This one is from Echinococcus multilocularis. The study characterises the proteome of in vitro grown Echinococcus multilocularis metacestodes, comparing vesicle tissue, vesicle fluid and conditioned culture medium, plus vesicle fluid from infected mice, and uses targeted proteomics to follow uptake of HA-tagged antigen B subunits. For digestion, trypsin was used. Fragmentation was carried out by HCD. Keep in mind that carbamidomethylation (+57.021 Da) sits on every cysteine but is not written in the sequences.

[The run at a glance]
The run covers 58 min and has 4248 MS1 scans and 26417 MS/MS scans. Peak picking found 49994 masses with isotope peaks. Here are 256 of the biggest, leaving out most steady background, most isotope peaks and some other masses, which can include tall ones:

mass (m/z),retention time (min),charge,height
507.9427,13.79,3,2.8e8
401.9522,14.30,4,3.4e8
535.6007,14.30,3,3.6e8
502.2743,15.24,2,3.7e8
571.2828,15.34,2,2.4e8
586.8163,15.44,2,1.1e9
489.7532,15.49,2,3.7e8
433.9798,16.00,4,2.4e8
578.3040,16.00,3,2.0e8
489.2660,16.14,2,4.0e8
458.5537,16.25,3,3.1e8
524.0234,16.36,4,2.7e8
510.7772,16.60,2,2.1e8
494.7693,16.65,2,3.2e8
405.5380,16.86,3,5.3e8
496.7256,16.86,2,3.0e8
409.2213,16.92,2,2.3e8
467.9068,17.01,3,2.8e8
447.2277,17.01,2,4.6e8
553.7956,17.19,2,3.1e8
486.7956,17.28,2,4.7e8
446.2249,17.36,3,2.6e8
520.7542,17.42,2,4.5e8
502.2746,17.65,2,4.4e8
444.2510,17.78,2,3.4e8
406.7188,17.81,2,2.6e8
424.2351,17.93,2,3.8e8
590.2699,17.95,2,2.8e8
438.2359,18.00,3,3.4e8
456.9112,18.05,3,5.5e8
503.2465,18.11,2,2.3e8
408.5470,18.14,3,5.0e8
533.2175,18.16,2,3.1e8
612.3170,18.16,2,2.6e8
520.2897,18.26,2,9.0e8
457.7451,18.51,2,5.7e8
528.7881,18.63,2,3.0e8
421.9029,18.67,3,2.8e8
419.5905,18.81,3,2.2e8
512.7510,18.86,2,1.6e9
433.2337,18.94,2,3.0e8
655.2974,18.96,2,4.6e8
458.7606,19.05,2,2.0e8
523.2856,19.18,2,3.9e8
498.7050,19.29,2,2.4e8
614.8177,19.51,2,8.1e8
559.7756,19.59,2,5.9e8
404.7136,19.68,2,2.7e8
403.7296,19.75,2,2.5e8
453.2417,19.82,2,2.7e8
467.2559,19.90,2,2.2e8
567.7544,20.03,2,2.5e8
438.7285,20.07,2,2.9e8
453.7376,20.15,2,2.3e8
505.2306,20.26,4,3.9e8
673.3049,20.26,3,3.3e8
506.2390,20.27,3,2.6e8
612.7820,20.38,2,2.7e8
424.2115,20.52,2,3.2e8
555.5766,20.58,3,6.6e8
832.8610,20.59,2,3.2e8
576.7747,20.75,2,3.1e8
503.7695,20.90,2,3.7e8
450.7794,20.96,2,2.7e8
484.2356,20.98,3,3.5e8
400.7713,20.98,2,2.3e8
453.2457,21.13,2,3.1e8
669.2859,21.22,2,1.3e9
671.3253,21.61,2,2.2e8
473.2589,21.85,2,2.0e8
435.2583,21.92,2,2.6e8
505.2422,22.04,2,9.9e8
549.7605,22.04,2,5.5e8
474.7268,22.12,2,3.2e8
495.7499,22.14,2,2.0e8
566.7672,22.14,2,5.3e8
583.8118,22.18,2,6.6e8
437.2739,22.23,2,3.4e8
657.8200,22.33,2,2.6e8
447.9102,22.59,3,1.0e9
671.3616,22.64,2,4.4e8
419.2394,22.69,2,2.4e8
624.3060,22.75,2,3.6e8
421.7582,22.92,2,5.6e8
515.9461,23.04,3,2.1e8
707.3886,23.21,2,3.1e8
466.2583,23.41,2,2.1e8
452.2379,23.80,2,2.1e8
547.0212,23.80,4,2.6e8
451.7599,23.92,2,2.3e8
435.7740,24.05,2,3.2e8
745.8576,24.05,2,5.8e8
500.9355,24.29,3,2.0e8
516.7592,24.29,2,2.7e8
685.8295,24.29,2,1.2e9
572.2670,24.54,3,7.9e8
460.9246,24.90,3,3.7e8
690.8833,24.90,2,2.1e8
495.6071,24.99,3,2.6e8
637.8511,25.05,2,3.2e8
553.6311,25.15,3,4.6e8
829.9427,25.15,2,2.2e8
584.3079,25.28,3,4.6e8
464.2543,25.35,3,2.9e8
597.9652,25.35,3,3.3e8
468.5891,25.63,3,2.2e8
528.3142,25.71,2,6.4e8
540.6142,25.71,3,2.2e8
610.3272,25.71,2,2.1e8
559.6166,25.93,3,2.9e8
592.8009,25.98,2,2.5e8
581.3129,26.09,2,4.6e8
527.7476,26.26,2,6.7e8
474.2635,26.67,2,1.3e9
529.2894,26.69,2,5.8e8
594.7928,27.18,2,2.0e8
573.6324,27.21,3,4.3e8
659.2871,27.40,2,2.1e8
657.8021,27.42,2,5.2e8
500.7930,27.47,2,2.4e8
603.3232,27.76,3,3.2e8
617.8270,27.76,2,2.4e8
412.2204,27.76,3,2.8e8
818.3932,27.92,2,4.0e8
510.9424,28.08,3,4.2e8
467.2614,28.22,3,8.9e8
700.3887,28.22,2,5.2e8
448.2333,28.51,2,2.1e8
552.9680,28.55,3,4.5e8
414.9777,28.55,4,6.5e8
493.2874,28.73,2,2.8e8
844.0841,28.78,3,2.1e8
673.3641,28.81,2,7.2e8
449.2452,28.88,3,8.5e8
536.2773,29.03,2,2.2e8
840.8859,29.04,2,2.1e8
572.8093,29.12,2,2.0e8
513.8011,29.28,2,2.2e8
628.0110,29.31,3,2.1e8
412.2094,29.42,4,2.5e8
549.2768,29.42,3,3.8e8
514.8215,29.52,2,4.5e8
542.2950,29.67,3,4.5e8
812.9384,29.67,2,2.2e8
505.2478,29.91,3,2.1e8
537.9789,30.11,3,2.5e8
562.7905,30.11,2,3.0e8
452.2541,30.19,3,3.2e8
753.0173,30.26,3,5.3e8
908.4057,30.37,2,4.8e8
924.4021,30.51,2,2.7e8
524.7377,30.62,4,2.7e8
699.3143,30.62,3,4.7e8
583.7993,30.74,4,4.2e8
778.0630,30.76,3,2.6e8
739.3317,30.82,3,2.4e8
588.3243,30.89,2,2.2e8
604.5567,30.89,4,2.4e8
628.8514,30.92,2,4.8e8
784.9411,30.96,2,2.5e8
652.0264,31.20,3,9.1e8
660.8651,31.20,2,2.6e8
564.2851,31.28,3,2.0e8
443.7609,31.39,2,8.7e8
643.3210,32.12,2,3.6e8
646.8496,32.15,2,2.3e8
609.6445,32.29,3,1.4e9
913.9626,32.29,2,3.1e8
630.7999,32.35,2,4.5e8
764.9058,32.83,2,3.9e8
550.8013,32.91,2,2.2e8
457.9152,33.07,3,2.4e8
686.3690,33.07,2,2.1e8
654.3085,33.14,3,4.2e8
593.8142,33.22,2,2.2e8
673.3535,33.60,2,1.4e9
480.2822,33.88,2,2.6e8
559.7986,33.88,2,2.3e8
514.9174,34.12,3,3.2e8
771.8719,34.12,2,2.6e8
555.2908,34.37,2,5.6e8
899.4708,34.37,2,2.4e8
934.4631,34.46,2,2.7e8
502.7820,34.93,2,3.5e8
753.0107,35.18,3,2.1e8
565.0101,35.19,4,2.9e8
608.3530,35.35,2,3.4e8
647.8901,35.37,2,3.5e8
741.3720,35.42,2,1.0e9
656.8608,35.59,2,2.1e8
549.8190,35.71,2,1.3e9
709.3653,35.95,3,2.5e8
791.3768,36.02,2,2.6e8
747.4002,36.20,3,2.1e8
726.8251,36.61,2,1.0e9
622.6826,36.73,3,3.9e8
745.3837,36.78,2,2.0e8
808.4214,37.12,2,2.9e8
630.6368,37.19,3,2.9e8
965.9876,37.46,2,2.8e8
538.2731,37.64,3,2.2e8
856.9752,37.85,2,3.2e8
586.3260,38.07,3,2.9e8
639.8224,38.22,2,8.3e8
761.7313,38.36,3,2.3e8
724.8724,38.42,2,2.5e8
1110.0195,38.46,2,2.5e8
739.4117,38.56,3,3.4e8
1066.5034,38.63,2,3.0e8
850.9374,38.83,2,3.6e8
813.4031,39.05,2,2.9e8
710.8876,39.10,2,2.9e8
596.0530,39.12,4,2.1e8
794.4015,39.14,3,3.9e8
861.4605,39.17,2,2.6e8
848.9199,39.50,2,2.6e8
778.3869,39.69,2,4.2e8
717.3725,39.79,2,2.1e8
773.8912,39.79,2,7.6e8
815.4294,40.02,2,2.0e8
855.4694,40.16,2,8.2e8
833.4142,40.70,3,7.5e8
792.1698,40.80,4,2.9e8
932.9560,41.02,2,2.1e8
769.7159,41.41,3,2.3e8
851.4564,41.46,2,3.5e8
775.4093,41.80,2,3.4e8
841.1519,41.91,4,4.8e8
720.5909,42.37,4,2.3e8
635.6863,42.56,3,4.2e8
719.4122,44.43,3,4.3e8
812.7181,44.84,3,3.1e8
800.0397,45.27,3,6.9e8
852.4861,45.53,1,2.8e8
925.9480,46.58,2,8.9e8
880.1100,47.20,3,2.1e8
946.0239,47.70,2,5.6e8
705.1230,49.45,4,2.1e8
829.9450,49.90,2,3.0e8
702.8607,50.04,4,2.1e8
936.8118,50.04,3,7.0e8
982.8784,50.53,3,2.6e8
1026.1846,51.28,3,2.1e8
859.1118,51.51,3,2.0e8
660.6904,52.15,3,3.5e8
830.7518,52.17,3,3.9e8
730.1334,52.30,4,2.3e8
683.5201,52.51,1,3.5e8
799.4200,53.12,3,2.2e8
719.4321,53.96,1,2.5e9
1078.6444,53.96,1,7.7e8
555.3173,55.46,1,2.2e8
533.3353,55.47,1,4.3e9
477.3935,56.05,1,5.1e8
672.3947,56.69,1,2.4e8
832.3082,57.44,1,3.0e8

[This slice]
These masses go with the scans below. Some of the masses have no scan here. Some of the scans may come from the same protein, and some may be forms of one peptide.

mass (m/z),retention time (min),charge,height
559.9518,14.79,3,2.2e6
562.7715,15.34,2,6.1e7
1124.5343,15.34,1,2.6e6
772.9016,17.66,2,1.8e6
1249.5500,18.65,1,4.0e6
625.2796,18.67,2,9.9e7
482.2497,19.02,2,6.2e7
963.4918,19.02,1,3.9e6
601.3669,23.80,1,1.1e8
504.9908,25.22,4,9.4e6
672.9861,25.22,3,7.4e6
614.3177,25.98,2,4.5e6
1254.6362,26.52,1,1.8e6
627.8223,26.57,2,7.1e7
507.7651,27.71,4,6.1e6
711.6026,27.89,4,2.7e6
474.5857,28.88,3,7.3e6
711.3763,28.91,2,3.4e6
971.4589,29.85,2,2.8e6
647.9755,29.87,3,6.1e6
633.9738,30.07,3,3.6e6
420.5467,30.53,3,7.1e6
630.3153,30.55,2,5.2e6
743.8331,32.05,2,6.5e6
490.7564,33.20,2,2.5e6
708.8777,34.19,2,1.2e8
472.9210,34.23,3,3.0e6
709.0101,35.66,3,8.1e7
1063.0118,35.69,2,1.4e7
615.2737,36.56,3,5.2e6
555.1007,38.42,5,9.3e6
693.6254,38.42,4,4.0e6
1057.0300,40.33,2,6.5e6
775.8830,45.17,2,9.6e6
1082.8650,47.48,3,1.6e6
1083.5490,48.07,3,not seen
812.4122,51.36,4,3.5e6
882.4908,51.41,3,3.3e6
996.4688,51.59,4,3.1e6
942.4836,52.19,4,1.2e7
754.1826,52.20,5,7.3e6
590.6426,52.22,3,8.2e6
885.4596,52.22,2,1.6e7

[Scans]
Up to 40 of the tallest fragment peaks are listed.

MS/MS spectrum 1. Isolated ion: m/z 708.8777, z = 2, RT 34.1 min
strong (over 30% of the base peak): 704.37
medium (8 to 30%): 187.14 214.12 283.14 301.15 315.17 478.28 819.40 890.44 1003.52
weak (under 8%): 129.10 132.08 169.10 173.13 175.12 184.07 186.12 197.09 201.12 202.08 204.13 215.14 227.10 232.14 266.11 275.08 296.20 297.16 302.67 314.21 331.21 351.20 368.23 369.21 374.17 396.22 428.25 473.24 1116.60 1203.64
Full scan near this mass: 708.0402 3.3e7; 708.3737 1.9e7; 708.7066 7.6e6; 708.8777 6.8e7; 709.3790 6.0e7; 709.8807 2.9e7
Likeliest peptide: VNSLLADPEFVGR, 99%
Ion assignments:
173.13: internal-SL-CO
175.12: y1
184.07: internal-NS-H2O
186.12: a2
197.09: b2-NH3
201.12: internal-SL
202.08: internal-NS
214.12: b2
227.10: internal-PE
232.14: y2
283.14: b3-H2O
296.20: internal-SLL-H2O
297.16: internal-NSL-H2O
301.15: b3
314.21: internal-SLL
315.17: internal-NSL
331.21: y3
374.17: internal-PEF
396.22: b4-H2O
428.25: internal-NSLL
473.24: internal-PEFV
478.28: y4
704.37: y6
819.40: y7
890.44: y8
1003.52: y9
1116.60: y10
1203.64: y11

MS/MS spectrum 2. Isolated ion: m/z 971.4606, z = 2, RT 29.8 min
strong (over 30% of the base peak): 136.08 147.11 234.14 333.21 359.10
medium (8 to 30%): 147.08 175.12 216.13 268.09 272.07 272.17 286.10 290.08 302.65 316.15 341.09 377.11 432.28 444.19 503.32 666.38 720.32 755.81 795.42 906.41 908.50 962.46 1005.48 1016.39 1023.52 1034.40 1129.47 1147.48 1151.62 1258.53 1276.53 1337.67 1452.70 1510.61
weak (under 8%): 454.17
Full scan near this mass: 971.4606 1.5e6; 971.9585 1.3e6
Likeliest peptide: ECSLDGEKDIEYAVVSK, 99%
Ion assignments:
136.08: imm(Y)
147.11: y1
216.13: y2-H2O
234.14: y2
272.07: b2-H2O
290.08: b2
316.15: internal-SLD
333.21: y3
359.10: b3-H2O
377.11: b3
432.28: y4
503.32: y5
666.38: y6
755.81: b13 2+
795.42: y7
908.50: y8
962.46: precursor-H2O 2+
1016.39: b9-H2O
1023.52: y9
1034.40: b9
1129.47: b10-H2O
1147.48: b10
1151.62: y10
1258.53: b11-H2O
1276.53: b11
1337.67: y12
1452.70: y13
1510.61: b13

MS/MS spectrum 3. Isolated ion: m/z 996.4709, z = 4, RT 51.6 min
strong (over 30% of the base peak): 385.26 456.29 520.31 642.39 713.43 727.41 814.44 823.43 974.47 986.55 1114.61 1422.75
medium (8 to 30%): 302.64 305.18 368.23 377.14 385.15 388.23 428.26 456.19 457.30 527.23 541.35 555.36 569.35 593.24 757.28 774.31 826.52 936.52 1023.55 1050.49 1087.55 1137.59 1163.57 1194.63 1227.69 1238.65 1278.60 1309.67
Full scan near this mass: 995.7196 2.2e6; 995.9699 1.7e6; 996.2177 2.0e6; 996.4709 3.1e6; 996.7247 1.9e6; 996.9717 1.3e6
Likeliest peptide: NFDSFYPVGVCGLSNLGNTCFMNSAIQCIASVAPLR isolated at M+3, 55%; else NFDSFYPVGVCGLSN[Deamidated]LGNTCFMNSAIQCIASVAPLR isolated at M+2, 10%; else NFDSFYPVGVCGLSNLGN[Deamidated]TCFMNSAIQCIASVAPLR isolated at M+2, 10%; else NFDSFYPVGVCGLSNLGNTCFMN[Deamidated]SAIQCIASVAPLR isolated at M+2, 10%
Deamidation and a 13C precursor both add about 1 Da.
Ion assignments, taking the likeliest candidate:
368.23: y3-NH3
377.14: b3
385.26: y3
456.29: y4
555.36: y5
593.24: b5-H2O
642.39: y6
713.43: y7
757.28: b6-NH3
774.31: b6
826.52: y8
986.55: y9
1114.61: y10
1227.69: y11

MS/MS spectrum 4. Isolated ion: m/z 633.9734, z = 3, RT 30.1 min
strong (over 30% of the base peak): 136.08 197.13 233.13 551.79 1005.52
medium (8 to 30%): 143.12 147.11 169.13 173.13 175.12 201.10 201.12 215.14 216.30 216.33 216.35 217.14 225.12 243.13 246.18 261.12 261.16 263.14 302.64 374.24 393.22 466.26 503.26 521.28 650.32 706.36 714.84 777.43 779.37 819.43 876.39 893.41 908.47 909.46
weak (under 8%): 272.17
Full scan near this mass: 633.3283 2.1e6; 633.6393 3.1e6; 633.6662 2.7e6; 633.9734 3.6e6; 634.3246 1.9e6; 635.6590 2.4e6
Likeliest peptide: ELDLECDSKETIGYVK isolated at M+1, 90%
Ion assignments:
136.08: imm(Y)
147.11: y1
215.14: a2
225.12: b2-H2O
243.13: b2
246.18: y2
466.26: y4
650.32: y11 2+
714.84: y12 2+

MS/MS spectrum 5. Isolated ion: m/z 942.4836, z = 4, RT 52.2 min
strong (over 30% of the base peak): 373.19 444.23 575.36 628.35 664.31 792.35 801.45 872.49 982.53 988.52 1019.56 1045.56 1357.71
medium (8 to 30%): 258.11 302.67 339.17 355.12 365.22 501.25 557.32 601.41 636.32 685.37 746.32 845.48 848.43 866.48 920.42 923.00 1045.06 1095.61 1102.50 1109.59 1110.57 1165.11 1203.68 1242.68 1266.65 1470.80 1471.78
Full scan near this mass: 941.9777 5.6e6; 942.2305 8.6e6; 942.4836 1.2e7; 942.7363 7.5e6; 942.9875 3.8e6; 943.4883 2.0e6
Likeliest peptide: IAPQFAGYQQQDAQELMNFLLDFLHEDLNKVK isolated at M+3, 85%
Ion assignments:
373.19: internal-PQF
444.23: internal-APQF
501.25: internal-PQFAG
557.32: b5
601.41: y5
628.35: b6
664.31: internal-PQFAGY
685.37: b7
845.48: y7
848.43: b8
923.00: y15 2+
982.53: y8
988.52: y16 2+
1045.06: y17 2+
1045.56: y17 2+ isotope
1095.61: y9
1109.59: y18 2+
1165.11: y19-NH3 2+
1242.68: y10
1266.65: y21 2+
1357.71: y11
1470.80: y12

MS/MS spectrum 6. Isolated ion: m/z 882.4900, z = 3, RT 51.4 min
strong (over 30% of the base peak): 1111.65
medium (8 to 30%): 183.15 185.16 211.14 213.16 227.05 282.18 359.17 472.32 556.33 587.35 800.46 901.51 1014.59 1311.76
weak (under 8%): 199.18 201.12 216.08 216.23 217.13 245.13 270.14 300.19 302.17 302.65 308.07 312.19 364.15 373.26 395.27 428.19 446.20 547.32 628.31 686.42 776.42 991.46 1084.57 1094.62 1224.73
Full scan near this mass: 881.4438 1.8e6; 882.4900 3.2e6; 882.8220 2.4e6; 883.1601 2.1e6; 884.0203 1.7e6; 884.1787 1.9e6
Likeliest peptide: LVSITFDPFNSLSLPLTNVDVVVR, 99%
Ion assignments:
183.15: internal-LP-CO
185.16: a2
201.12: internal-SI
211.14: internal-LP
213.16: b2
217.13: internal-PF-CO
245.13: internal-PF
282.18: b3-H2O
300.19: b3
302.17: internal-SIT
312.19: internal-PLT
359.17: internal-PFN
364.15: internal-TFD
373.26: y3
395.27: b4-H2O
446.20: internal-PFNS
472.32: y4
547.32: y10-H2O 2+
556.33: y10 2+
587.35: y5
686.42: y6
776.42: b7
800.46: y7
901.51: y8
1014.59: y9
1094.62: y10-NH3
1111.65: y10
1224.73: y11
1311.76: y12

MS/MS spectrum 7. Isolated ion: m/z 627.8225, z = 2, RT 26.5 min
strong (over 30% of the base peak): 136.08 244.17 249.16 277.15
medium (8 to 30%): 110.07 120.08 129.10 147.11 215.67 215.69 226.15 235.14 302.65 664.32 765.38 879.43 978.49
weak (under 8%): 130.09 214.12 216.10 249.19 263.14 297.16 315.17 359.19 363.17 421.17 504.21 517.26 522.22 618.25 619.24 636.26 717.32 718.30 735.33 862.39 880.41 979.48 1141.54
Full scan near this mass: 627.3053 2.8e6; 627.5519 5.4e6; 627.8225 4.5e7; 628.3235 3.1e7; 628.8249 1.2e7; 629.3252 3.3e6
Likeliest peptide: IYVNTFSADPK, 99%
Ion assignments:
120.08: imm(F)
129.10: y1-H2O
130.09: y1-NH3
136.08: imm(Y)
147.11: y1
214.12: internal-VN
216.10: internal-NT
226.15: y2-H2O
235.14: internal-YV-CO
244.17: y2
249.16: a2
263.14: internal-YV
277.15: b2
297.16: internal-VNT-H2O
315.17: internal-VNT
359.19: y3
363.17: internal-NTF
421.17: internal-FSAD
517.26: y5
664.32: y6
765.38: y7
862.39: y8-NH3
879.43: y8
978.49: y9
1141.54: y10

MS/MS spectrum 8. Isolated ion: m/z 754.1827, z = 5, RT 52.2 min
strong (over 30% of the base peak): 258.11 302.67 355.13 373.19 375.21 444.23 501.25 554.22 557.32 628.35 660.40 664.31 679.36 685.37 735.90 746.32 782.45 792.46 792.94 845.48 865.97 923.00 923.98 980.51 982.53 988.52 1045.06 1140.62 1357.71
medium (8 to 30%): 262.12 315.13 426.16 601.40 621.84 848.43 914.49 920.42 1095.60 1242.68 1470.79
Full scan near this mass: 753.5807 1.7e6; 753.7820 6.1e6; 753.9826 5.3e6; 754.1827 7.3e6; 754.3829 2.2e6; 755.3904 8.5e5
Likeliest peptide: IAPQFAGYQQQDAQELMNFLLDFLHEDLNKVK isolated at M+3, 85%
Ion assignments:
258.11: internal-QE
262.12: internal-NF
315.13: internal-QDA
373.19: internal-PQF
444.23: internal-APQF
501.25: internal-PQFAG
557.32: b5
601.40: y5
621.84: y10 2+
628.35: b6
664.31: internal-PQFAGY
679.36: y11 2+
685.37: b7
735.90: y12 2+
845.48: y7
848.43: b8
865.97: y14 2+
914.49: y15-NH3 2+
923.00: y15 2+
982.53: y8
988.52: y16 2+
1045.06: y17 2+
1095.60: y9
1242.68: y10
1357.71: y11
1470.79: y12

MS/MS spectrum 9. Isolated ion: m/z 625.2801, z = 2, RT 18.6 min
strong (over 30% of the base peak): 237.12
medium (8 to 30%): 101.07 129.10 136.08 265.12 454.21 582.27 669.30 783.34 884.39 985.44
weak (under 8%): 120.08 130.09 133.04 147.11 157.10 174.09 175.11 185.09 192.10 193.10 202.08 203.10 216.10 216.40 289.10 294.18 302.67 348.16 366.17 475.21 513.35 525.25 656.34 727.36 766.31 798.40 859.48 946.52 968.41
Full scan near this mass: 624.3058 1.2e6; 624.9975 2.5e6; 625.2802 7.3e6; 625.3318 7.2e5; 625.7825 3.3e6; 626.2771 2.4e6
Likeliest peptide: TYTTNSGACFK, 99%
Ion assignments:
120.08: imm(F)
129.10: y1-H2O
130.09: y1-NH3
133.04: imm(C(cam))
136.08: imm(Y)
147.11: y1
175.11: internal-TT-CO
185.09: internal-TT-H2O
202.08: internal-NS
203.10: internal-TT
216.10: internal-TN
237.12: a2
265.12: b2
289.10: internal-GAC
294.18: y2
348.16: b3-H2O
366.17: b3
454.21: y3
525.25: y4
582.27: y5
669.30: y6
766.31: y7-NH3
783.34: y7
884.39: y8
968.41: y9-NH3
985.44: y9

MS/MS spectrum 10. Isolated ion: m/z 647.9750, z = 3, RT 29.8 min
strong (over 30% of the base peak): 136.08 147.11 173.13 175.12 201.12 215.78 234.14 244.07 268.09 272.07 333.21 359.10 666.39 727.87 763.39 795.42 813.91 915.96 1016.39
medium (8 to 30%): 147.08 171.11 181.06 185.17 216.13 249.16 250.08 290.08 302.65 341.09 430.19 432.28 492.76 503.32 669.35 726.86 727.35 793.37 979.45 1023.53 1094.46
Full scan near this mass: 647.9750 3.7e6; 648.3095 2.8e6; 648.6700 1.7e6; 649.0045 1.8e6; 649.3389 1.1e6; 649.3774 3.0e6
Same neutral mass as scan 2, at another charge and at about the same time. Recurring here: scan 2's y1, y2, y3, y4, y5, y6, y7 and y9.
Likeliest peptide: ECSLDGEKDIEYAVVSK, 99%
Ion assignments:
136.08: imm(Y)
147.11: y1
171.11: internal-AV
173.13: internal-SL-CO
201.12: internal-SL
216.13: y2-H2O
234.14: y2
272.07: b2-H2O
290.08: b2
333.21: y3
359.10: b3-H2O
430.19: internal-DGEK
432.28: y4
503.32: y5
666.39: y6
669.35: y12 2+
726.86: y13 2+
795.42: y7
1016.39: b9-H2O
1023.53: y9

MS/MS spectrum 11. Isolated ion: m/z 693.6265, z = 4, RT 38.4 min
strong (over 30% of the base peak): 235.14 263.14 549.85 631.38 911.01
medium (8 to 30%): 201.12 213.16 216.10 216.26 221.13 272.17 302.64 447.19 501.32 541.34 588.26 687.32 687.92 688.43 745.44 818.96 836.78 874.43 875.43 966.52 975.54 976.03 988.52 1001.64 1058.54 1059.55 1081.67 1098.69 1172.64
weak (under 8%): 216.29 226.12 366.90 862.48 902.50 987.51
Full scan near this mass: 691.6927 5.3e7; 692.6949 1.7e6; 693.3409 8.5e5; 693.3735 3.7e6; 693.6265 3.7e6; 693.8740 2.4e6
Likeliest peptide: VYVTNDKEPSFDLYPPLLHLRPR isolated at M+2, 98%
Ion assignments:
201.12: internal-VT
216.10: internal-TN
235.14: a2
263.14: b2
272.17: y2
366.90: y9 3+
447.19: internal-PSFD
501.32: y8 2+
541.34: y9-NH3 2+
549.85: y9 2+
631.38: y10 2+
687.92: y11 2+
688.43: y11 2+ isotope
745.44: y12 2+
818.96: y13 2+
902.50: y15-NH3 2+
911.01: y15 2+
1001.64: y8
1081.67: y9-NH3
1098.69: y9

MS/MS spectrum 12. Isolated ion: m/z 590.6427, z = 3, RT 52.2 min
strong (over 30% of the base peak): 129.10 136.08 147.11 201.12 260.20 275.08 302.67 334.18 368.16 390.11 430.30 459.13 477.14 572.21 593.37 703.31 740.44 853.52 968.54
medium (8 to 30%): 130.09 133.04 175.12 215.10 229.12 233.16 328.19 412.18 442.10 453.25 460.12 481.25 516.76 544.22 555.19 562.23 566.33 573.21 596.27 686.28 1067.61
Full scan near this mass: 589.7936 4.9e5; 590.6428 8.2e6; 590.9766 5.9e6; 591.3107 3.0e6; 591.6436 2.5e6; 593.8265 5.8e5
Likeliest peptide: CNDSIIVDLFYGLLK, 99%
Ion assignments:
129.10: y1-H2O
130.09: y1-NH3
133.04: a1
136.08: imm(Y)
147.11: y1
201.12: internal-SI
215.10: internal-VD
229.12: internal-DL
260.20: y2
275.08: b2
328.19: internal-IVD
334.18: internal-YGL
368.16: internal-FYG
390.11: b3
430.30: y4
459.13: b4-H2O
477.14: b4
481.25: internal-LFYG
572.21: b5-H2O
593.37: y5
686.28: b6-NH3
703.31: b6
740.44: y6
853.52: y7
968.54: y8
1067.61: y9

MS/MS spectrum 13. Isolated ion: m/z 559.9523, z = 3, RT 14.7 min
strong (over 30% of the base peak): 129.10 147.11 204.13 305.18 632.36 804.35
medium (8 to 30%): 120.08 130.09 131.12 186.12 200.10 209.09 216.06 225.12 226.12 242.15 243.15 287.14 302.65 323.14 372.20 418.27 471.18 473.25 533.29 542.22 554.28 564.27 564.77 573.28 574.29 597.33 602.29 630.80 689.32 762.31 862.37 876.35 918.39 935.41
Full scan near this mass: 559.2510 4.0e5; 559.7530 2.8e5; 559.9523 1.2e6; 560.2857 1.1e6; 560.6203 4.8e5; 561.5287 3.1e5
Likeliest peptide: RSQTESDNKVDITGK, 99%
Ion assignments:
129.10: y1-H2O
130.09: y1-NH3
147.11: y1
186.12: y2-H2O
204.13: y2
243.15: internal-NK
305.18: y3
372.20: b3
418.27: y4
473.25: b4
533.29: y5
554.28: precursor-NH3 3+
564.27: b10-H2O 2+
564.77: b10-NH3 2+
573.28: b10 2+
574.29: a5
602.29: b5
630.80: b11 2+
632.36: y6
689.32: b6
804.35: b7
918.39: b8

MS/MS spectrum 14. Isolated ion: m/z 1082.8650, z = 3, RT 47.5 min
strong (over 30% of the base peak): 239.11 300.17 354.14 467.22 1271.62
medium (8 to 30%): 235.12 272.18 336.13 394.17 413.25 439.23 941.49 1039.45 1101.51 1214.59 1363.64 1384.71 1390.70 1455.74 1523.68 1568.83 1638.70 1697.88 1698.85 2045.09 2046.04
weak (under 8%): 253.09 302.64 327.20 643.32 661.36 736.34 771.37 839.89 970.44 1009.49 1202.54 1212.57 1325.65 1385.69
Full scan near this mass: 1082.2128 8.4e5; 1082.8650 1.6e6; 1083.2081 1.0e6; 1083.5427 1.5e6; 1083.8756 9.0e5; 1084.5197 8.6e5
Likeliest peptide: THDLPATTYMAPHIELALGLCGIQYFTGR, 90%
Ion assignments:
235.12: internal-PH
239.11: b2
253.09: internal-HD
336.13: b3-H2O
354.14: b3
439.23: a4
467.22: b4
643.32: y5
661.36: internal-PHIELA
771.37: y6
839.89: b15 2+
941.49: y8
1101.51: y9
1202.54: b11
1214.59: y10
1271.62: y11
1384.71: y12
1390.70: y25 2+
1455.74: y13
1568.83: y14
1697.88: y15
2045.09: y18

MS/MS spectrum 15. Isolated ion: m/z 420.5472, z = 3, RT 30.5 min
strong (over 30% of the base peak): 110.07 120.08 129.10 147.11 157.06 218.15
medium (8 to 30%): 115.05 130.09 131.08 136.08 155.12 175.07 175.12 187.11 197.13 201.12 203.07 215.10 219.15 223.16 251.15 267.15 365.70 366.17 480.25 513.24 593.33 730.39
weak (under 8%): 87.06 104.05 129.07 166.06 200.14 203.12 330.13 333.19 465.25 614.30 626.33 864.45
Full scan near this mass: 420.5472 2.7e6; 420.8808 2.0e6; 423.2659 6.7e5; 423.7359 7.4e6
Likeliest peptide: SDVDIHLFDAK, 99%
Ion assignments:
110.07: imm(H)
120.08: imm(F)
129.10: y1-H2O
130.09: y1-NH3
147.11: y1
175.07: a2
187.11: internal-DV-CO
200.14: y2-H2O
201.12: y2-NH3
203.07: b2
215.10: internal-DV
218.15: y2
223.16: internal-IH-CO
251.15: internal-IH
330.13: internal-DVD
365.70: y6 2+
366.17: internal-DIH
465.25: internal-VDIH
480.25: y4
513.24: internal-HLFD
593.33: y5
730.39: y6

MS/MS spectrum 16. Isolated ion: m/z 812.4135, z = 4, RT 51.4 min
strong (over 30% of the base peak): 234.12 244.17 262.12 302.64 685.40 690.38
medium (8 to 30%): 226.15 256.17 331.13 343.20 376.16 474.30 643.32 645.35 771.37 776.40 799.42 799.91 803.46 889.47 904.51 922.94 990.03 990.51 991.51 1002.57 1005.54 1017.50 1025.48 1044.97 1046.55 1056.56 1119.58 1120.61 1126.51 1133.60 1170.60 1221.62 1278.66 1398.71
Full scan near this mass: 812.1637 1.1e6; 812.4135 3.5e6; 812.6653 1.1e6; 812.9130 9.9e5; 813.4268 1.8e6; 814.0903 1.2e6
Likeliest peptide: THDLPATTYMAPHIELALGLCGIQYFTGR, 60%
Ion assignments:
643.32: y5
771.37: y6
776.40: y14-NH3 2+
922.94: b17-H2O 2+

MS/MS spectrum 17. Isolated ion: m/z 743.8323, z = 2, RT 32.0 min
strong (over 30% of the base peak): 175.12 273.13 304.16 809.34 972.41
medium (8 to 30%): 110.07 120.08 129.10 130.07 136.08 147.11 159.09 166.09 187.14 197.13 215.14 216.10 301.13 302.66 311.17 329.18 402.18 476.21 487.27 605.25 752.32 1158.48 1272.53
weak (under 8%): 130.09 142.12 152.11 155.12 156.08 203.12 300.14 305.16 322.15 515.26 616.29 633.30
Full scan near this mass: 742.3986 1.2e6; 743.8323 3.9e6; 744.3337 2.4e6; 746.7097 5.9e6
Likeliest peptide: LTNWYGFEGDER, 99%
Ion assignments:
120.08: imm(F)
136.08: imm(Y)
159.09: imm(W)
175.12: y1
187.14: a2
197.13: b2-H2O
215.14: b2
216.10: internal-TN
273.13: internal-NW-CO
301.13: internal-NW
304.16: y2
311.17: b3-H2O
329.18: b3
402.18: internal-TNW
476.21: y4
487.27: a4
515.26: b4
605.25: y5
752.32: y6
809.34: y7
972.41: y8
1158.48: y9
1272.53: y10

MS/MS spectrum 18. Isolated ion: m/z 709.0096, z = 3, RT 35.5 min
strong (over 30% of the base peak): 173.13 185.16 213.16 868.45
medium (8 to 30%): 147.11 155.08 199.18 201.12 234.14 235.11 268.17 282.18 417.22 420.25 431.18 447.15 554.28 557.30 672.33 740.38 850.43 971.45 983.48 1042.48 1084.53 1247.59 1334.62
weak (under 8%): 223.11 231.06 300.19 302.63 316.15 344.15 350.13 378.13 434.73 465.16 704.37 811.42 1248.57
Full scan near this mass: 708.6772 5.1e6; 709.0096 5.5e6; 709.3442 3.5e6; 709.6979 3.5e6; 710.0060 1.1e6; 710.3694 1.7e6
Likeliest peptide: VLSIDDFSYTDPVDHSVSK isolated at M+1, 99%
Ion assignments:
147.11: y1
173.13: internal-LS-CO
185.16: a2
201.12: internal-LS
213.16: b2
231.06: internal-DD
234.14: y2
235.11: internal-FS
282.18: b3-H2O
300.19: b3
316.15: internal-SID
344.15: internal-IDD
350.13: internal-DFS
378.13: internal-DDF
420.25: y4
431.18: internal-SIDD
434.73: y8 2+
465.16: internal-DDFS
557.30: y5
672.33: y6
850.43: y8-H2O
868.45: y8
983.48: y9
1084.53: y10
1247.59: y11
1334.62: y12

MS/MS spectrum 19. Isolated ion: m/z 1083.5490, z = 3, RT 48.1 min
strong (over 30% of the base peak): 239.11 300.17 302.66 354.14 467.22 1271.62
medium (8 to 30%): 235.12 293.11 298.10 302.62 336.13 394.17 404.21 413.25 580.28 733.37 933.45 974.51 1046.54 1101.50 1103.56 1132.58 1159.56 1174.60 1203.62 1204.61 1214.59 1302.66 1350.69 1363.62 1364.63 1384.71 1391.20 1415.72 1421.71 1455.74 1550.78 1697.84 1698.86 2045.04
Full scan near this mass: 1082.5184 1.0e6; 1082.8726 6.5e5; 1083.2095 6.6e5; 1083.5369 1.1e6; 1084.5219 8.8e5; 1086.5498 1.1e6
Likeliest peptide: THDLPATTYMAPHIELALGLCGIQYFTGR isolated at M+2, 90%
Ion assignments:
235.12: internal-PH
239.11: b2
336.13: b3-H2O
354.14: b3
467.22: b4
974.51: y17 2+
1101.50: y9
1214.59: y10
1271.62: y11
1302.66: b24 2+
1384.71: y12
1455.74: y13
1697.84: y15
2045.04: y18

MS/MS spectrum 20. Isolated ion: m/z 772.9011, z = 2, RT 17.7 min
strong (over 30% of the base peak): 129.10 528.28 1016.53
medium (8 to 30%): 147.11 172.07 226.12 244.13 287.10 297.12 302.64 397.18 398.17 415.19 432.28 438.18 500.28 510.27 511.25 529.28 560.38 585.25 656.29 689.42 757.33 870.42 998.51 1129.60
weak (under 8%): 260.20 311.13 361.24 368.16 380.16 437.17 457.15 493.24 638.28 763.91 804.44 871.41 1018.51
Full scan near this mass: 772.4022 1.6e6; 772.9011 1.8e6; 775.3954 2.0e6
Likeliest peptide: NGDKLPDDEKATLK isolated at M+1, 99%
Ion assignments:
129.10: y1-H2O
147.11: y1
172.07: b2
244.13: internal-DK
260.20: y2
287.10: b3
361.24: y3
397.18: b4-H2O
398.17: b4-NH3
415.19: b4
432.28: y4
457.15: internal-PDDE
500.28: a5
510.27: b5-H2O
511.25: b5-NH3
528.28: b5
560.38: y5
585.25: internal-PDDEK
656.29: internal-PDDEKA
689.42: y6
804.44: y7
998.51: y9-H2O
1016.53: y9
1129.60: y10

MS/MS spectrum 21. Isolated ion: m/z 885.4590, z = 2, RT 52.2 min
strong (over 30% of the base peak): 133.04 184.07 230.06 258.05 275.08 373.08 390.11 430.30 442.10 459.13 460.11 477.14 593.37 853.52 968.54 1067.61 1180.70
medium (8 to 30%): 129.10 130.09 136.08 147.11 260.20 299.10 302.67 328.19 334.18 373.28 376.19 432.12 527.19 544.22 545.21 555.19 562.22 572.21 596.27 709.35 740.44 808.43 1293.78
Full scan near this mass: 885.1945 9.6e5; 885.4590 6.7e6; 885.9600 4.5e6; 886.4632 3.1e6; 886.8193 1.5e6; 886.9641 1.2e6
Same neutral mass as scan 12, at another charge and at about the same time. The peaks in common include scan 12's y1, y2, y4, y5, y6, y7, y8 and y9.
Likeliest peptide: CNDSIIVDLFYGLLK, 99%
Ion assignments:
129.10: y1-H2O
130.09: y1-NH3
133.04: a1
136.08: imm(Y)
147.11: y1
258.05: b2-NH3
260.20: y2
275.08: b2
328.19: internal-IVD
334.18: internal-YGL
373.08: b3-NH3
373.28: y3
376.19: internal-DLF
390.11: b3
430.30: y4
459.13: b4-H2O
460.11: b4-NH3
477.14: b4
572.21: b5-H2O
593.37: y5
740.44: y6
853.52: y7
968.54: y8
1067.61: y9
1180.70: y10
1293.78: y11

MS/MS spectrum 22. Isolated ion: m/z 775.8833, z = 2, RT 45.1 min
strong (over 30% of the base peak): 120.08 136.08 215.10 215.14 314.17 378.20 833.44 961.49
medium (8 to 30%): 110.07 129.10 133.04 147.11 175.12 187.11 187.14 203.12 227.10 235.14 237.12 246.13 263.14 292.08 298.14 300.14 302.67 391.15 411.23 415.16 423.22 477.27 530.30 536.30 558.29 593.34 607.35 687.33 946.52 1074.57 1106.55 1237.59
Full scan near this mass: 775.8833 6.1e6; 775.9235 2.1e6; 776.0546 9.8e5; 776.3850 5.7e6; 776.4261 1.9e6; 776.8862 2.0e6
Likeliest peptide: VDVMCIPEALFEK, 99%
Ion assignments:
120.08: imm(F)
129.10: y1-H2O
133.04: imm(C(cam))
147.11: y1
187.11: a2
215.10: b2
298.14: internal-PEA
314.17: b3
391.15: internal-VMC
411.23: internal-IPEA
423.22: y3
536.30: y4
558.29: internal-PEALF
607.35: y5
687.33: internal-PEALFE
833.44: y7
946.52: y8
1106.55: y9
1237.59: y10

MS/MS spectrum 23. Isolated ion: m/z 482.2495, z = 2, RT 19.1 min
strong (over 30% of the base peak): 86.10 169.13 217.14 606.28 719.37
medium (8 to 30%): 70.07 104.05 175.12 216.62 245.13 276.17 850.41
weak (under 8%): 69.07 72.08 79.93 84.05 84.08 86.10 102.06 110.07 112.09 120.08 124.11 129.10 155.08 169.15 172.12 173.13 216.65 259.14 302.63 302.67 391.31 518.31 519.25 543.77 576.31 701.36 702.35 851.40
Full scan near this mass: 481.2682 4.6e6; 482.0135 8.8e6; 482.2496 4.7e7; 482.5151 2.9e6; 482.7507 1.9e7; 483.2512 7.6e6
Likeliest peptide: IMLSNETR, 99%
Ion assignments:
84.05: imm(E-H2O)
86.10: imm(L/I)
102.06: imm(E)
104.05: imm(M)
112.09: imm(R-NH3)
175.12: y1
217.14: a2
245.13: b2
259.14: y2-NH3
276.17: y2
519.25: y4
606.28: y5
701.36: y6-H2O
702.35: y6-NH3
719.37: y6
850.41: y7

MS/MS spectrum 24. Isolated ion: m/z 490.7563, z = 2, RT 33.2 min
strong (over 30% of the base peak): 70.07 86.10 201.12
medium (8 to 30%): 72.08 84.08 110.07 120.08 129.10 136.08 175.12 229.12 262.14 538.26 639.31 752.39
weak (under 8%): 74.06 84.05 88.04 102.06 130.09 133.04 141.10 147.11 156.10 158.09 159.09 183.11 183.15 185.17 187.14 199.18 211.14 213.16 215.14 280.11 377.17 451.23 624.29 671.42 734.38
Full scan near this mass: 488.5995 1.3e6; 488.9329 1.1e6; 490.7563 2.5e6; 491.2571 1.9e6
Likeliest peptide: DILTSFER, 99%
Ion assignments:
74.06: imm(T)
84.05: imm(E-H2O)
86.10: imm(L/I)
88.04: a1
102.06: imm(E)
120.08: imm(F)
158.09: y1-NH3
175.12: y1
187.14: internal-LT-CO
201.12: a2
215.14: internal-LT
229.12: b2
451.23: y3
538.26: y4
639.31: y5
734.38: y6-H2O
752.39: y6

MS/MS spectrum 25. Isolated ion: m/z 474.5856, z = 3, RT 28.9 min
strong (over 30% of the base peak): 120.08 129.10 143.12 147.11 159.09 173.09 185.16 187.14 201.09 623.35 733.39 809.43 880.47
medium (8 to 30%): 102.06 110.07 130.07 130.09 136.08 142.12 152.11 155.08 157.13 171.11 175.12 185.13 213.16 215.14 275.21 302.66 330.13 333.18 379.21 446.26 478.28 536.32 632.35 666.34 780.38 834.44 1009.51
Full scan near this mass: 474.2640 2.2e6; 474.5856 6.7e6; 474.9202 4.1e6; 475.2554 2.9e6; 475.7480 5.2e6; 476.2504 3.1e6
Likeliest peptide: VLAEEAWSNFKK, 99%
Ion assignments:
102.06: imm(E)
120.08: imm(F)
129.10: y1-H2O
130.09: y1-NH3
147.11: y1
159.09: imm(W)
185.16: a2
213.16: b2
275.21: y2
330.13: internal-AEE
536.32: y4
623.35: y5
809.43: y6
880.47: y7
1009.51: y8
Another precursor seems to contribute: LTTWLGEK/2 at m/z 474.26, with b2 215.14, y3 333.18, y4 446.26, y6 733.39, y7 834.44

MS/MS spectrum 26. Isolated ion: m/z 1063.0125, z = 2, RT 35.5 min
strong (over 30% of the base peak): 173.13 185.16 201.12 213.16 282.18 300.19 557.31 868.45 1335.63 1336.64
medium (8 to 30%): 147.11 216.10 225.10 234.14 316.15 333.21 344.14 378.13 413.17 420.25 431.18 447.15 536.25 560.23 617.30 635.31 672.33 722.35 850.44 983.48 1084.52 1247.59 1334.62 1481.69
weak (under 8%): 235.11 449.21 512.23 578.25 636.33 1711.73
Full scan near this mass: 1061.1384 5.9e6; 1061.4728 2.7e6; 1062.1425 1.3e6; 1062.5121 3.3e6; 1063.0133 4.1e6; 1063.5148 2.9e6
Likeliest peptide: VLSIDDFSYTDPVDHSVSK isolated at M+1, 99%
Ion assignments:
147.11: y1
173.13: internal-LS-CO
185.16: a2
201.12: internal-LS
213.16: b2
225.10: internal-HS
234.14: y2
235.11: internal-FS
282.18: b3-H2O
300.19: b3
316.15: internal-SID
333.21: y3
344.14: internal-IDD
378.13: internal-DDF
420.25: y4
431.18: internal-SIDD
449.21: internal-PVDH
536.25: internal-PVDHS
557.31: y5
635.31: internal-PVDHSV
672.33: y6
850.44: y8-H2O
868.45: y8
983.48: y9
1084.52: y10
1247.59: y11
1334.62: y12
1335.63: y12 isotope
1336.64: y12 2nd isotope
1481.69: y13

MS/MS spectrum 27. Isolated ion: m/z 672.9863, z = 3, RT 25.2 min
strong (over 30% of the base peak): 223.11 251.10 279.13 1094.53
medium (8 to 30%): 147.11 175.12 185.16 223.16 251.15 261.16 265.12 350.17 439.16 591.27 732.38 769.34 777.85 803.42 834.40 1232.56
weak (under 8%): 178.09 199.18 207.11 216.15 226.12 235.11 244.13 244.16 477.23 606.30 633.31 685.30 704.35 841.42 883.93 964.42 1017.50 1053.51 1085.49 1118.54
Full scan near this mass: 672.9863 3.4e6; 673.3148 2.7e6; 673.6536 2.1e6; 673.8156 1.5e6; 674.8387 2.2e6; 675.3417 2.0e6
Likeliest peptide: SYVIANHFEDHINSENK, 99%
Ion assignments:
147.11: y1
223.11: a2
223.16: internal-HI-CO
244.13: y2-NH3
251.10: b2
251.15: internal-HI
261.16: y2
350.17: b3
477.23: y4
591.27: y5
685.30: y11 2+
704.35: y6
769.34: y13-NH3 2+
777.85: y13 2+
834.40: y14 2+
841.42: y7
883.93: y15 2+
1085.49: y9
1232.56: y10
Another precursor seems to contribute: EYSYAVEEVEK/2 at m/z 673.31, with y5 633.31, y6 732.38, y7 803.42, y9 1053.51

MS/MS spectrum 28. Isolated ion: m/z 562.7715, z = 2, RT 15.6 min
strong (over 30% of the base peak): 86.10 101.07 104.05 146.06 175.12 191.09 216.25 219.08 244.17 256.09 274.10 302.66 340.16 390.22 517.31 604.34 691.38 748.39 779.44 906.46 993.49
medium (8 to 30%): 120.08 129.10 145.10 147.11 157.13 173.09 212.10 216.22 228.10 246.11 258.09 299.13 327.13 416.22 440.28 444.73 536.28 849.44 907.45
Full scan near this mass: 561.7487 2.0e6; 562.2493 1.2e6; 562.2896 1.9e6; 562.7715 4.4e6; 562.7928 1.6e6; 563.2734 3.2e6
Likeliest peptide: MSGTGSSGATIR, 99%
Ion assignments:
86.10: imm(L/I)
104.05: imm(M)
145.10: internal-AT-CO
173.09: internal-AT
175.12: y1
191.09: a2
219.08: b2
228.10: internal-SGT-H2O
246.11: internal-SGT
258.09: b3-H2O
416.22: y9-H2O 2+
444.73: y10-H2O 2+
517.31: y5
604.34: y6
691.38: y7
748.39: y8
849.44: y9
906.46: y10
993.49: y11

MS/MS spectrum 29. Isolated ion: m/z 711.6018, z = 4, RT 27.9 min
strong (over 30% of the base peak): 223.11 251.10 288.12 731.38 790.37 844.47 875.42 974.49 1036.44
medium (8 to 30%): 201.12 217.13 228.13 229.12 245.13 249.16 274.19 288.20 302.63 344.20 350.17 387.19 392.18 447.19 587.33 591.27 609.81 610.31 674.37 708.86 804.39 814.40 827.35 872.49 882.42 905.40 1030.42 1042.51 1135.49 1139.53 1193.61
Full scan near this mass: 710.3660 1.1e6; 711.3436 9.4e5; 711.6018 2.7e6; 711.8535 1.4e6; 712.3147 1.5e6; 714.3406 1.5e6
Likeliest peptide: SYVIANHFEDHINSENKLGSGGNIAR isolated at M+1, 85%
Ion assignments:
223.11: a2
251.10: b2
350.17: b3
587.33: y6
674.37: y7
708.86: y14 2+
731.38: y8
844.47: y9

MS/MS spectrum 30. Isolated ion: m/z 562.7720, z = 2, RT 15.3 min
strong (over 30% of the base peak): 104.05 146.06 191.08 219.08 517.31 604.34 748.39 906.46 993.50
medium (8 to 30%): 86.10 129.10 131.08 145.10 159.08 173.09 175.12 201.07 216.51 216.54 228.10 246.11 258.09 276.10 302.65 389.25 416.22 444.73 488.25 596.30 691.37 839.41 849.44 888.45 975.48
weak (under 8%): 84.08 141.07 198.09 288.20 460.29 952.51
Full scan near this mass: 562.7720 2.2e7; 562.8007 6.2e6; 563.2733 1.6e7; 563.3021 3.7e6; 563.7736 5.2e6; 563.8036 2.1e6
Same precursor as scan 28 and at about the same time. Shared peaks include scan 28's y1, y5, y6, y7, y8, y9, y10 and y11.
Likeliest peptide: MSGTGSSGATIR, 99%
Ion assignments:
86.10: imm(L/I)
104.05: imm(M)
131.08: internal-GT-CO
141.07: internal-GT-H2O
145.10: internal-AT-CO
159.08: internal-GT
173.09: internal-AT
175.12: y1
191.08: a2
201.07: b2-H2O
219.08: b2
228.10: internal-SGT-H2O
246.11: internal-SGT
258.09: b3-H2O
276.10: b3
288.20: y2
389.25: y3
416.22: y9-H2O 2+
444.73: y10-H2O 2+
460.29: y4
488.25: y11-H2O 2+
517.31: y5
604.34: y6
691.37: y7
748.39: y8
849.44: y9
888.45: y10-H2O
906.46: y10
975.48: y11-H2O
993.50: y11

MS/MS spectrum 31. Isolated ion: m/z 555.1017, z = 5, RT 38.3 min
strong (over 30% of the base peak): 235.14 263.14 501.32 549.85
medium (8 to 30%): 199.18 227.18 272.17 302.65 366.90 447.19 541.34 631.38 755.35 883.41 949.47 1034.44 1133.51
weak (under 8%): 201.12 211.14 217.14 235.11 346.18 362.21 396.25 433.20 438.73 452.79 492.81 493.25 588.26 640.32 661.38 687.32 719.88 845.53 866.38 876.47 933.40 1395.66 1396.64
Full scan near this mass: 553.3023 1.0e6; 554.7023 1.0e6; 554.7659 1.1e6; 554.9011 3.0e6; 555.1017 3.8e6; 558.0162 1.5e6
Likeliest peptide: VYVTNDKEPSFDLYPPLLHLRPR isolated at M+2, 90%
Ion assignments:
199.18: internal-LL-CO
201.12: internal-VT
211.14: internal-PL
227.18: internal-LL
235.11: internal-SF
235.14: a2
263.14: b2
272.17: y2
362.21: b3
366.90: y9 3+
396.25: y6 2+
447.19: internal-PSFD
452.79: y7 2+
492.81: y8-NH3 2+
501.32: y8 2+
541.34: y9-NH3 2+
549.85: y9 2+
631.38: y10 2+
661.38: y5-NH3
949.47: b8
1395.66: b12

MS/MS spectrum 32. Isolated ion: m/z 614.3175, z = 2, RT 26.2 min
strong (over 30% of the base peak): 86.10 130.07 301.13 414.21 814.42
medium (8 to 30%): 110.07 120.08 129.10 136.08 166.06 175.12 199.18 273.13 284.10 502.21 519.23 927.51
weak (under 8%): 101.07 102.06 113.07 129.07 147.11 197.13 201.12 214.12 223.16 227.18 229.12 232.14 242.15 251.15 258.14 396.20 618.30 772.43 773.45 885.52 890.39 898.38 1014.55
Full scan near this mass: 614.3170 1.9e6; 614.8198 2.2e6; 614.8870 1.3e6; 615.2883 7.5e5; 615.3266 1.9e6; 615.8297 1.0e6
Likeliest peptide: YHLPVVPSCR, 99%
Ion assignments:
86.10: imm(L/I)
110.07: imm(H)
136.08: imm(Y)
175.12: y1
197.13: internal-PV
223.16: internal-HL-CO
251.15: internal-HL
273.13: a2
301.13: b2
396.20: b3-H2O
414.21: b3
502.21: y4-NH3
519.23: y4
618.30: y5
814.42: y7
927.51: y8

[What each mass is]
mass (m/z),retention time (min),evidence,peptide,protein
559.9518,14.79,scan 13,RSQTESDNKVDITGK,Ubiquitin carboxyl-terminal hydrolase (A0A068YBX3)
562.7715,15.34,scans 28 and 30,MSGTGSSGATIR,"phosphoglucomutase (alpha-D-glucose-1,6-bisphosphate-dependent) (A0A068YB15)"
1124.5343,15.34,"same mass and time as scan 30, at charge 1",MSGTGSSGATIR,"phosphoglucomutase (alpha-D-glucose-1,6-bisphosphate-dependent) (A0A068YB15)"
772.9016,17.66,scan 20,NGDKLPDDEKATLK isolated at M+1,Ubiquitin carboxyl-terminal hydrolase (A0A068YBX3)
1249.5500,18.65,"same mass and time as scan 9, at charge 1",TYTTNSGACFK,"phosphoglucomutase (alpha-D-glucose-1,6-bisphosphate-dependent) (A0A068YB15)"
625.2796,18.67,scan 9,TYTTNSGACFK,"phosphoglucomutase (alpha-D-glucose-1,6-bisphosphate-dependent) (A0A068YB15)"
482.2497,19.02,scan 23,IMLSNETR,"phosphoglucomutase (alpha-D-glucose-1,6-bisphosphate-dependent) (A0A068YB15)"
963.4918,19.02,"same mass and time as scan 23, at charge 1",IMLSNETR,"phosphoglucomutase (alpha-D-glucose-1,6-bisphosphate-dependent) (A0A068YB15)"
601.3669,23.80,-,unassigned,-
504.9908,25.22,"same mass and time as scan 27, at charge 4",SYVIANHFEDHINSENK,Ubiquitin carboxyl-terminal hydrolase (A0A068YBX3)
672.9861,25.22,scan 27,SYVIANHFEDHINSENK,Ubiquitin carboxyl-terminal hydrolase (A0A068YBX3)
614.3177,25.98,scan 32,YHLPVVPSCR,Ubiquitin carboxyl-terminal hydrolase (A0A068YBX3)
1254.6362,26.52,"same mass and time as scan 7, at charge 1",IYVNTFSADPK,"phosphoglucomutase (alpha-D-glucose-1,6-bisphosphate-dependent) (A0A068YB15)"
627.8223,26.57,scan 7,IYVNTFSADPK,"phosphoglucomutase (alpha-D-glucose-1,6-bisphosphate-dependent) (A0A068YB15)"
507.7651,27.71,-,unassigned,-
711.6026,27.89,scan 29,SYVIANHFEDHINSENKLGSGGNIAR isolated at M+1,Ubiquitin carboxyl-terminal hydrolase (A0A068YBX3)
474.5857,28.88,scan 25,VLAEEAWSNFKK,Ubiquitin carboxyl-terminal hydrolase (A0A068YBX3)
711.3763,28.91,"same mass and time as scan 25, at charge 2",VLAEEAWSNFKK,Ubiquitin carboxyl-terminal hydrolase (A0A068YBX3)
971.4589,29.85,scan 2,ECSLDGEKDIEYAVVSK,Ubiquitin carboxyl-terminal hydrolase (A0A068YBX3)
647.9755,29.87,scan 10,ECSLDGEKDIEYAVVSK,Ubiquitin carboxyl-terminal hydrolase (A0A068YBX3)
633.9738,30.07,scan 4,ELDLECDSKETIGYVK isolated at M+1,Ubiquitin carboxyl-terminal hydrolase (A0A068YBX3)
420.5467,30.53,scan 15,SDVDIHLFDAK,Ubiquitin carboxyl-terminal hydrolase (A0A068YBX3)
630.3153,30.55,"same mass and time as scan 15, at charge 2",SDVDIHLFDAK,Ubiquitin carboxyl-terminal hydrolase (A0A068YBX3)
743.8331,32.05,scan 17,LTNWYGFEGDER,Ubiquitin carboxyl-terminal hydrolase (A0A068YBX3)
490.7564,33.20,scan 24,DILTSFER,Ubiquitin carboxyl-terminal hydrolase (A0A068YBX3)
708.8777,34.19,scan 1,VNSLLADPEFVGR,"phosphoglucomutase (alpha-D-glucose-1,6-bisphosphate-dependent) (A0A068YB15)"
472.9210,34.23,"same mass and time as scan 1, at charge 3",VNSLLADPEFVGR,"phosphoglucomutase (alpha-D-glucose-1,6-bisphosphate-dependent) (A0A068YB15)"
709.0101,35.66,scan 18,VLSIDDFSYTDPVDHSVSK isolated at M+1,"phosphoglucomutase (alpha-D-glucose-1,6-bisphosphate-dependent) (A0A068YB15)"
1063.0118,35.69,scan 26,VLSIDDFSYTDPVDHSVSK isolated at M+1,"phosphoglucomutase (alpha-D-glucose-1,6-bisphosphate-dependent) (A0A068YB15)"
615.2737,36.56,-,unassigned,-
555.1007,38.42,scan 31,VYVTNDKEPSFDLYPPLLHLRPR isolated at M+2,Ubiquitin carboxyl-terminal hydrolase (A0A068YBX3)
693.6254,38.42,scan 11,VYVTNDKEPSFDLYPPLLHLRPR isolated at M+2,Ubiquitin carboxyl-terminal hydrolase (A0A068YBX3)
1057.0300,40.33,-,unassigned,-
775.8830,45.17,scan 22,VDVMCIPEALFEK,Ubiquitin carboxyl-terminal hydrolase (A0A068YBX3)
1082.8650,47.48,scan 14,THDLPATTYMAPHIELALGLCGIQYFTGR,"phosphoglucomutase (alpha-D-glucose-1,6-bisphosphate-dependent) (A0A068YB15)"
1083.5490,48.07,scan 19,THDLPATTYMAPHIELALGLCGIQYFTGR isolated at M+2,"phosphoglucomutase (alpha-D-glucose-1,6-bisphosphate-dependent) (A0A068YB15)"
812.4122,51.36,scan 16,THDLPATTYMAPHIELALGLCGIQYFTGR (uncertain),"phosphoglucomutase (alpha-D-glucose-1,6-bisphosphate-dependent) (A0A068YB15), if the peptide is right"
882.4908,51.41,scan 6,LVSITFDPFNSLSLPLTNVDVVVR,Ubiquitin carboxyl-terminal hydrolase (A0A068YBX3)
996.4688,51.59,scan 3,NFDSFYPVGVCGLSNLGNTCFMNSAIQCIASVAPLR isolated at M+3 (uncertain),Ubiquitin carboxyl-terminal hydrolase (A0A068YBX3)
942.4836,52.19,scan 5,IAPQFAGYQQQDAQELMNFLLDFLHEDLNKVK isolated at M+3,Ubiquitin carboxyl-terminal hydrolase (A0A068YBX3)
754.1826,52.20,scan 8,IAPQFAGYQQQDAQELMNFLLDFLHEDLNKVK isolated at M+3,Ubiquitin carboxyl-terminal hydrolase (A0A068YBX3)
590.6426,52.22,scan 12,CNDSIIVDLFYGLLK,Ubiquitin carboxyl-terminal hydrolase (A0A068YBX3)
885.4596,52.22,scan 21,CNDSIIVDLFYGLLK,Ubiquitin carboxyl-terminal hydrolase (A0A068YBX3)

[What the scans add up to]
- Scans 1, 7, 9, 14, 18, 19, 23, 26, 28 and 30: 7 peptides of phosphoglucomutase (alpha-D-glucose-1,6-bisphosphate-dependent) (EmuJ_000943900, A0A068YB15). These scans cover residues 459-501, 507-514 and 519-570 of its 577 residues. Scan 16 may belong here too.
- Scans 2, 3, 4, 5, 6, 8, 10, 11, 12, 13, 15, 17, 20, 21, 22, 24, 25, 27, 29, 31 and 32: 17 peptides of Ubiquitin carboxyl-terminal hydrolase (EmuJ_000837800, A0A068YBX3). These scans cover residues 55-69, 95-119, 126-148, 153-168, 179-220, 236-297, 328-359, 376-402, 412-435, 442-451 and 454-461 of its 755 residues.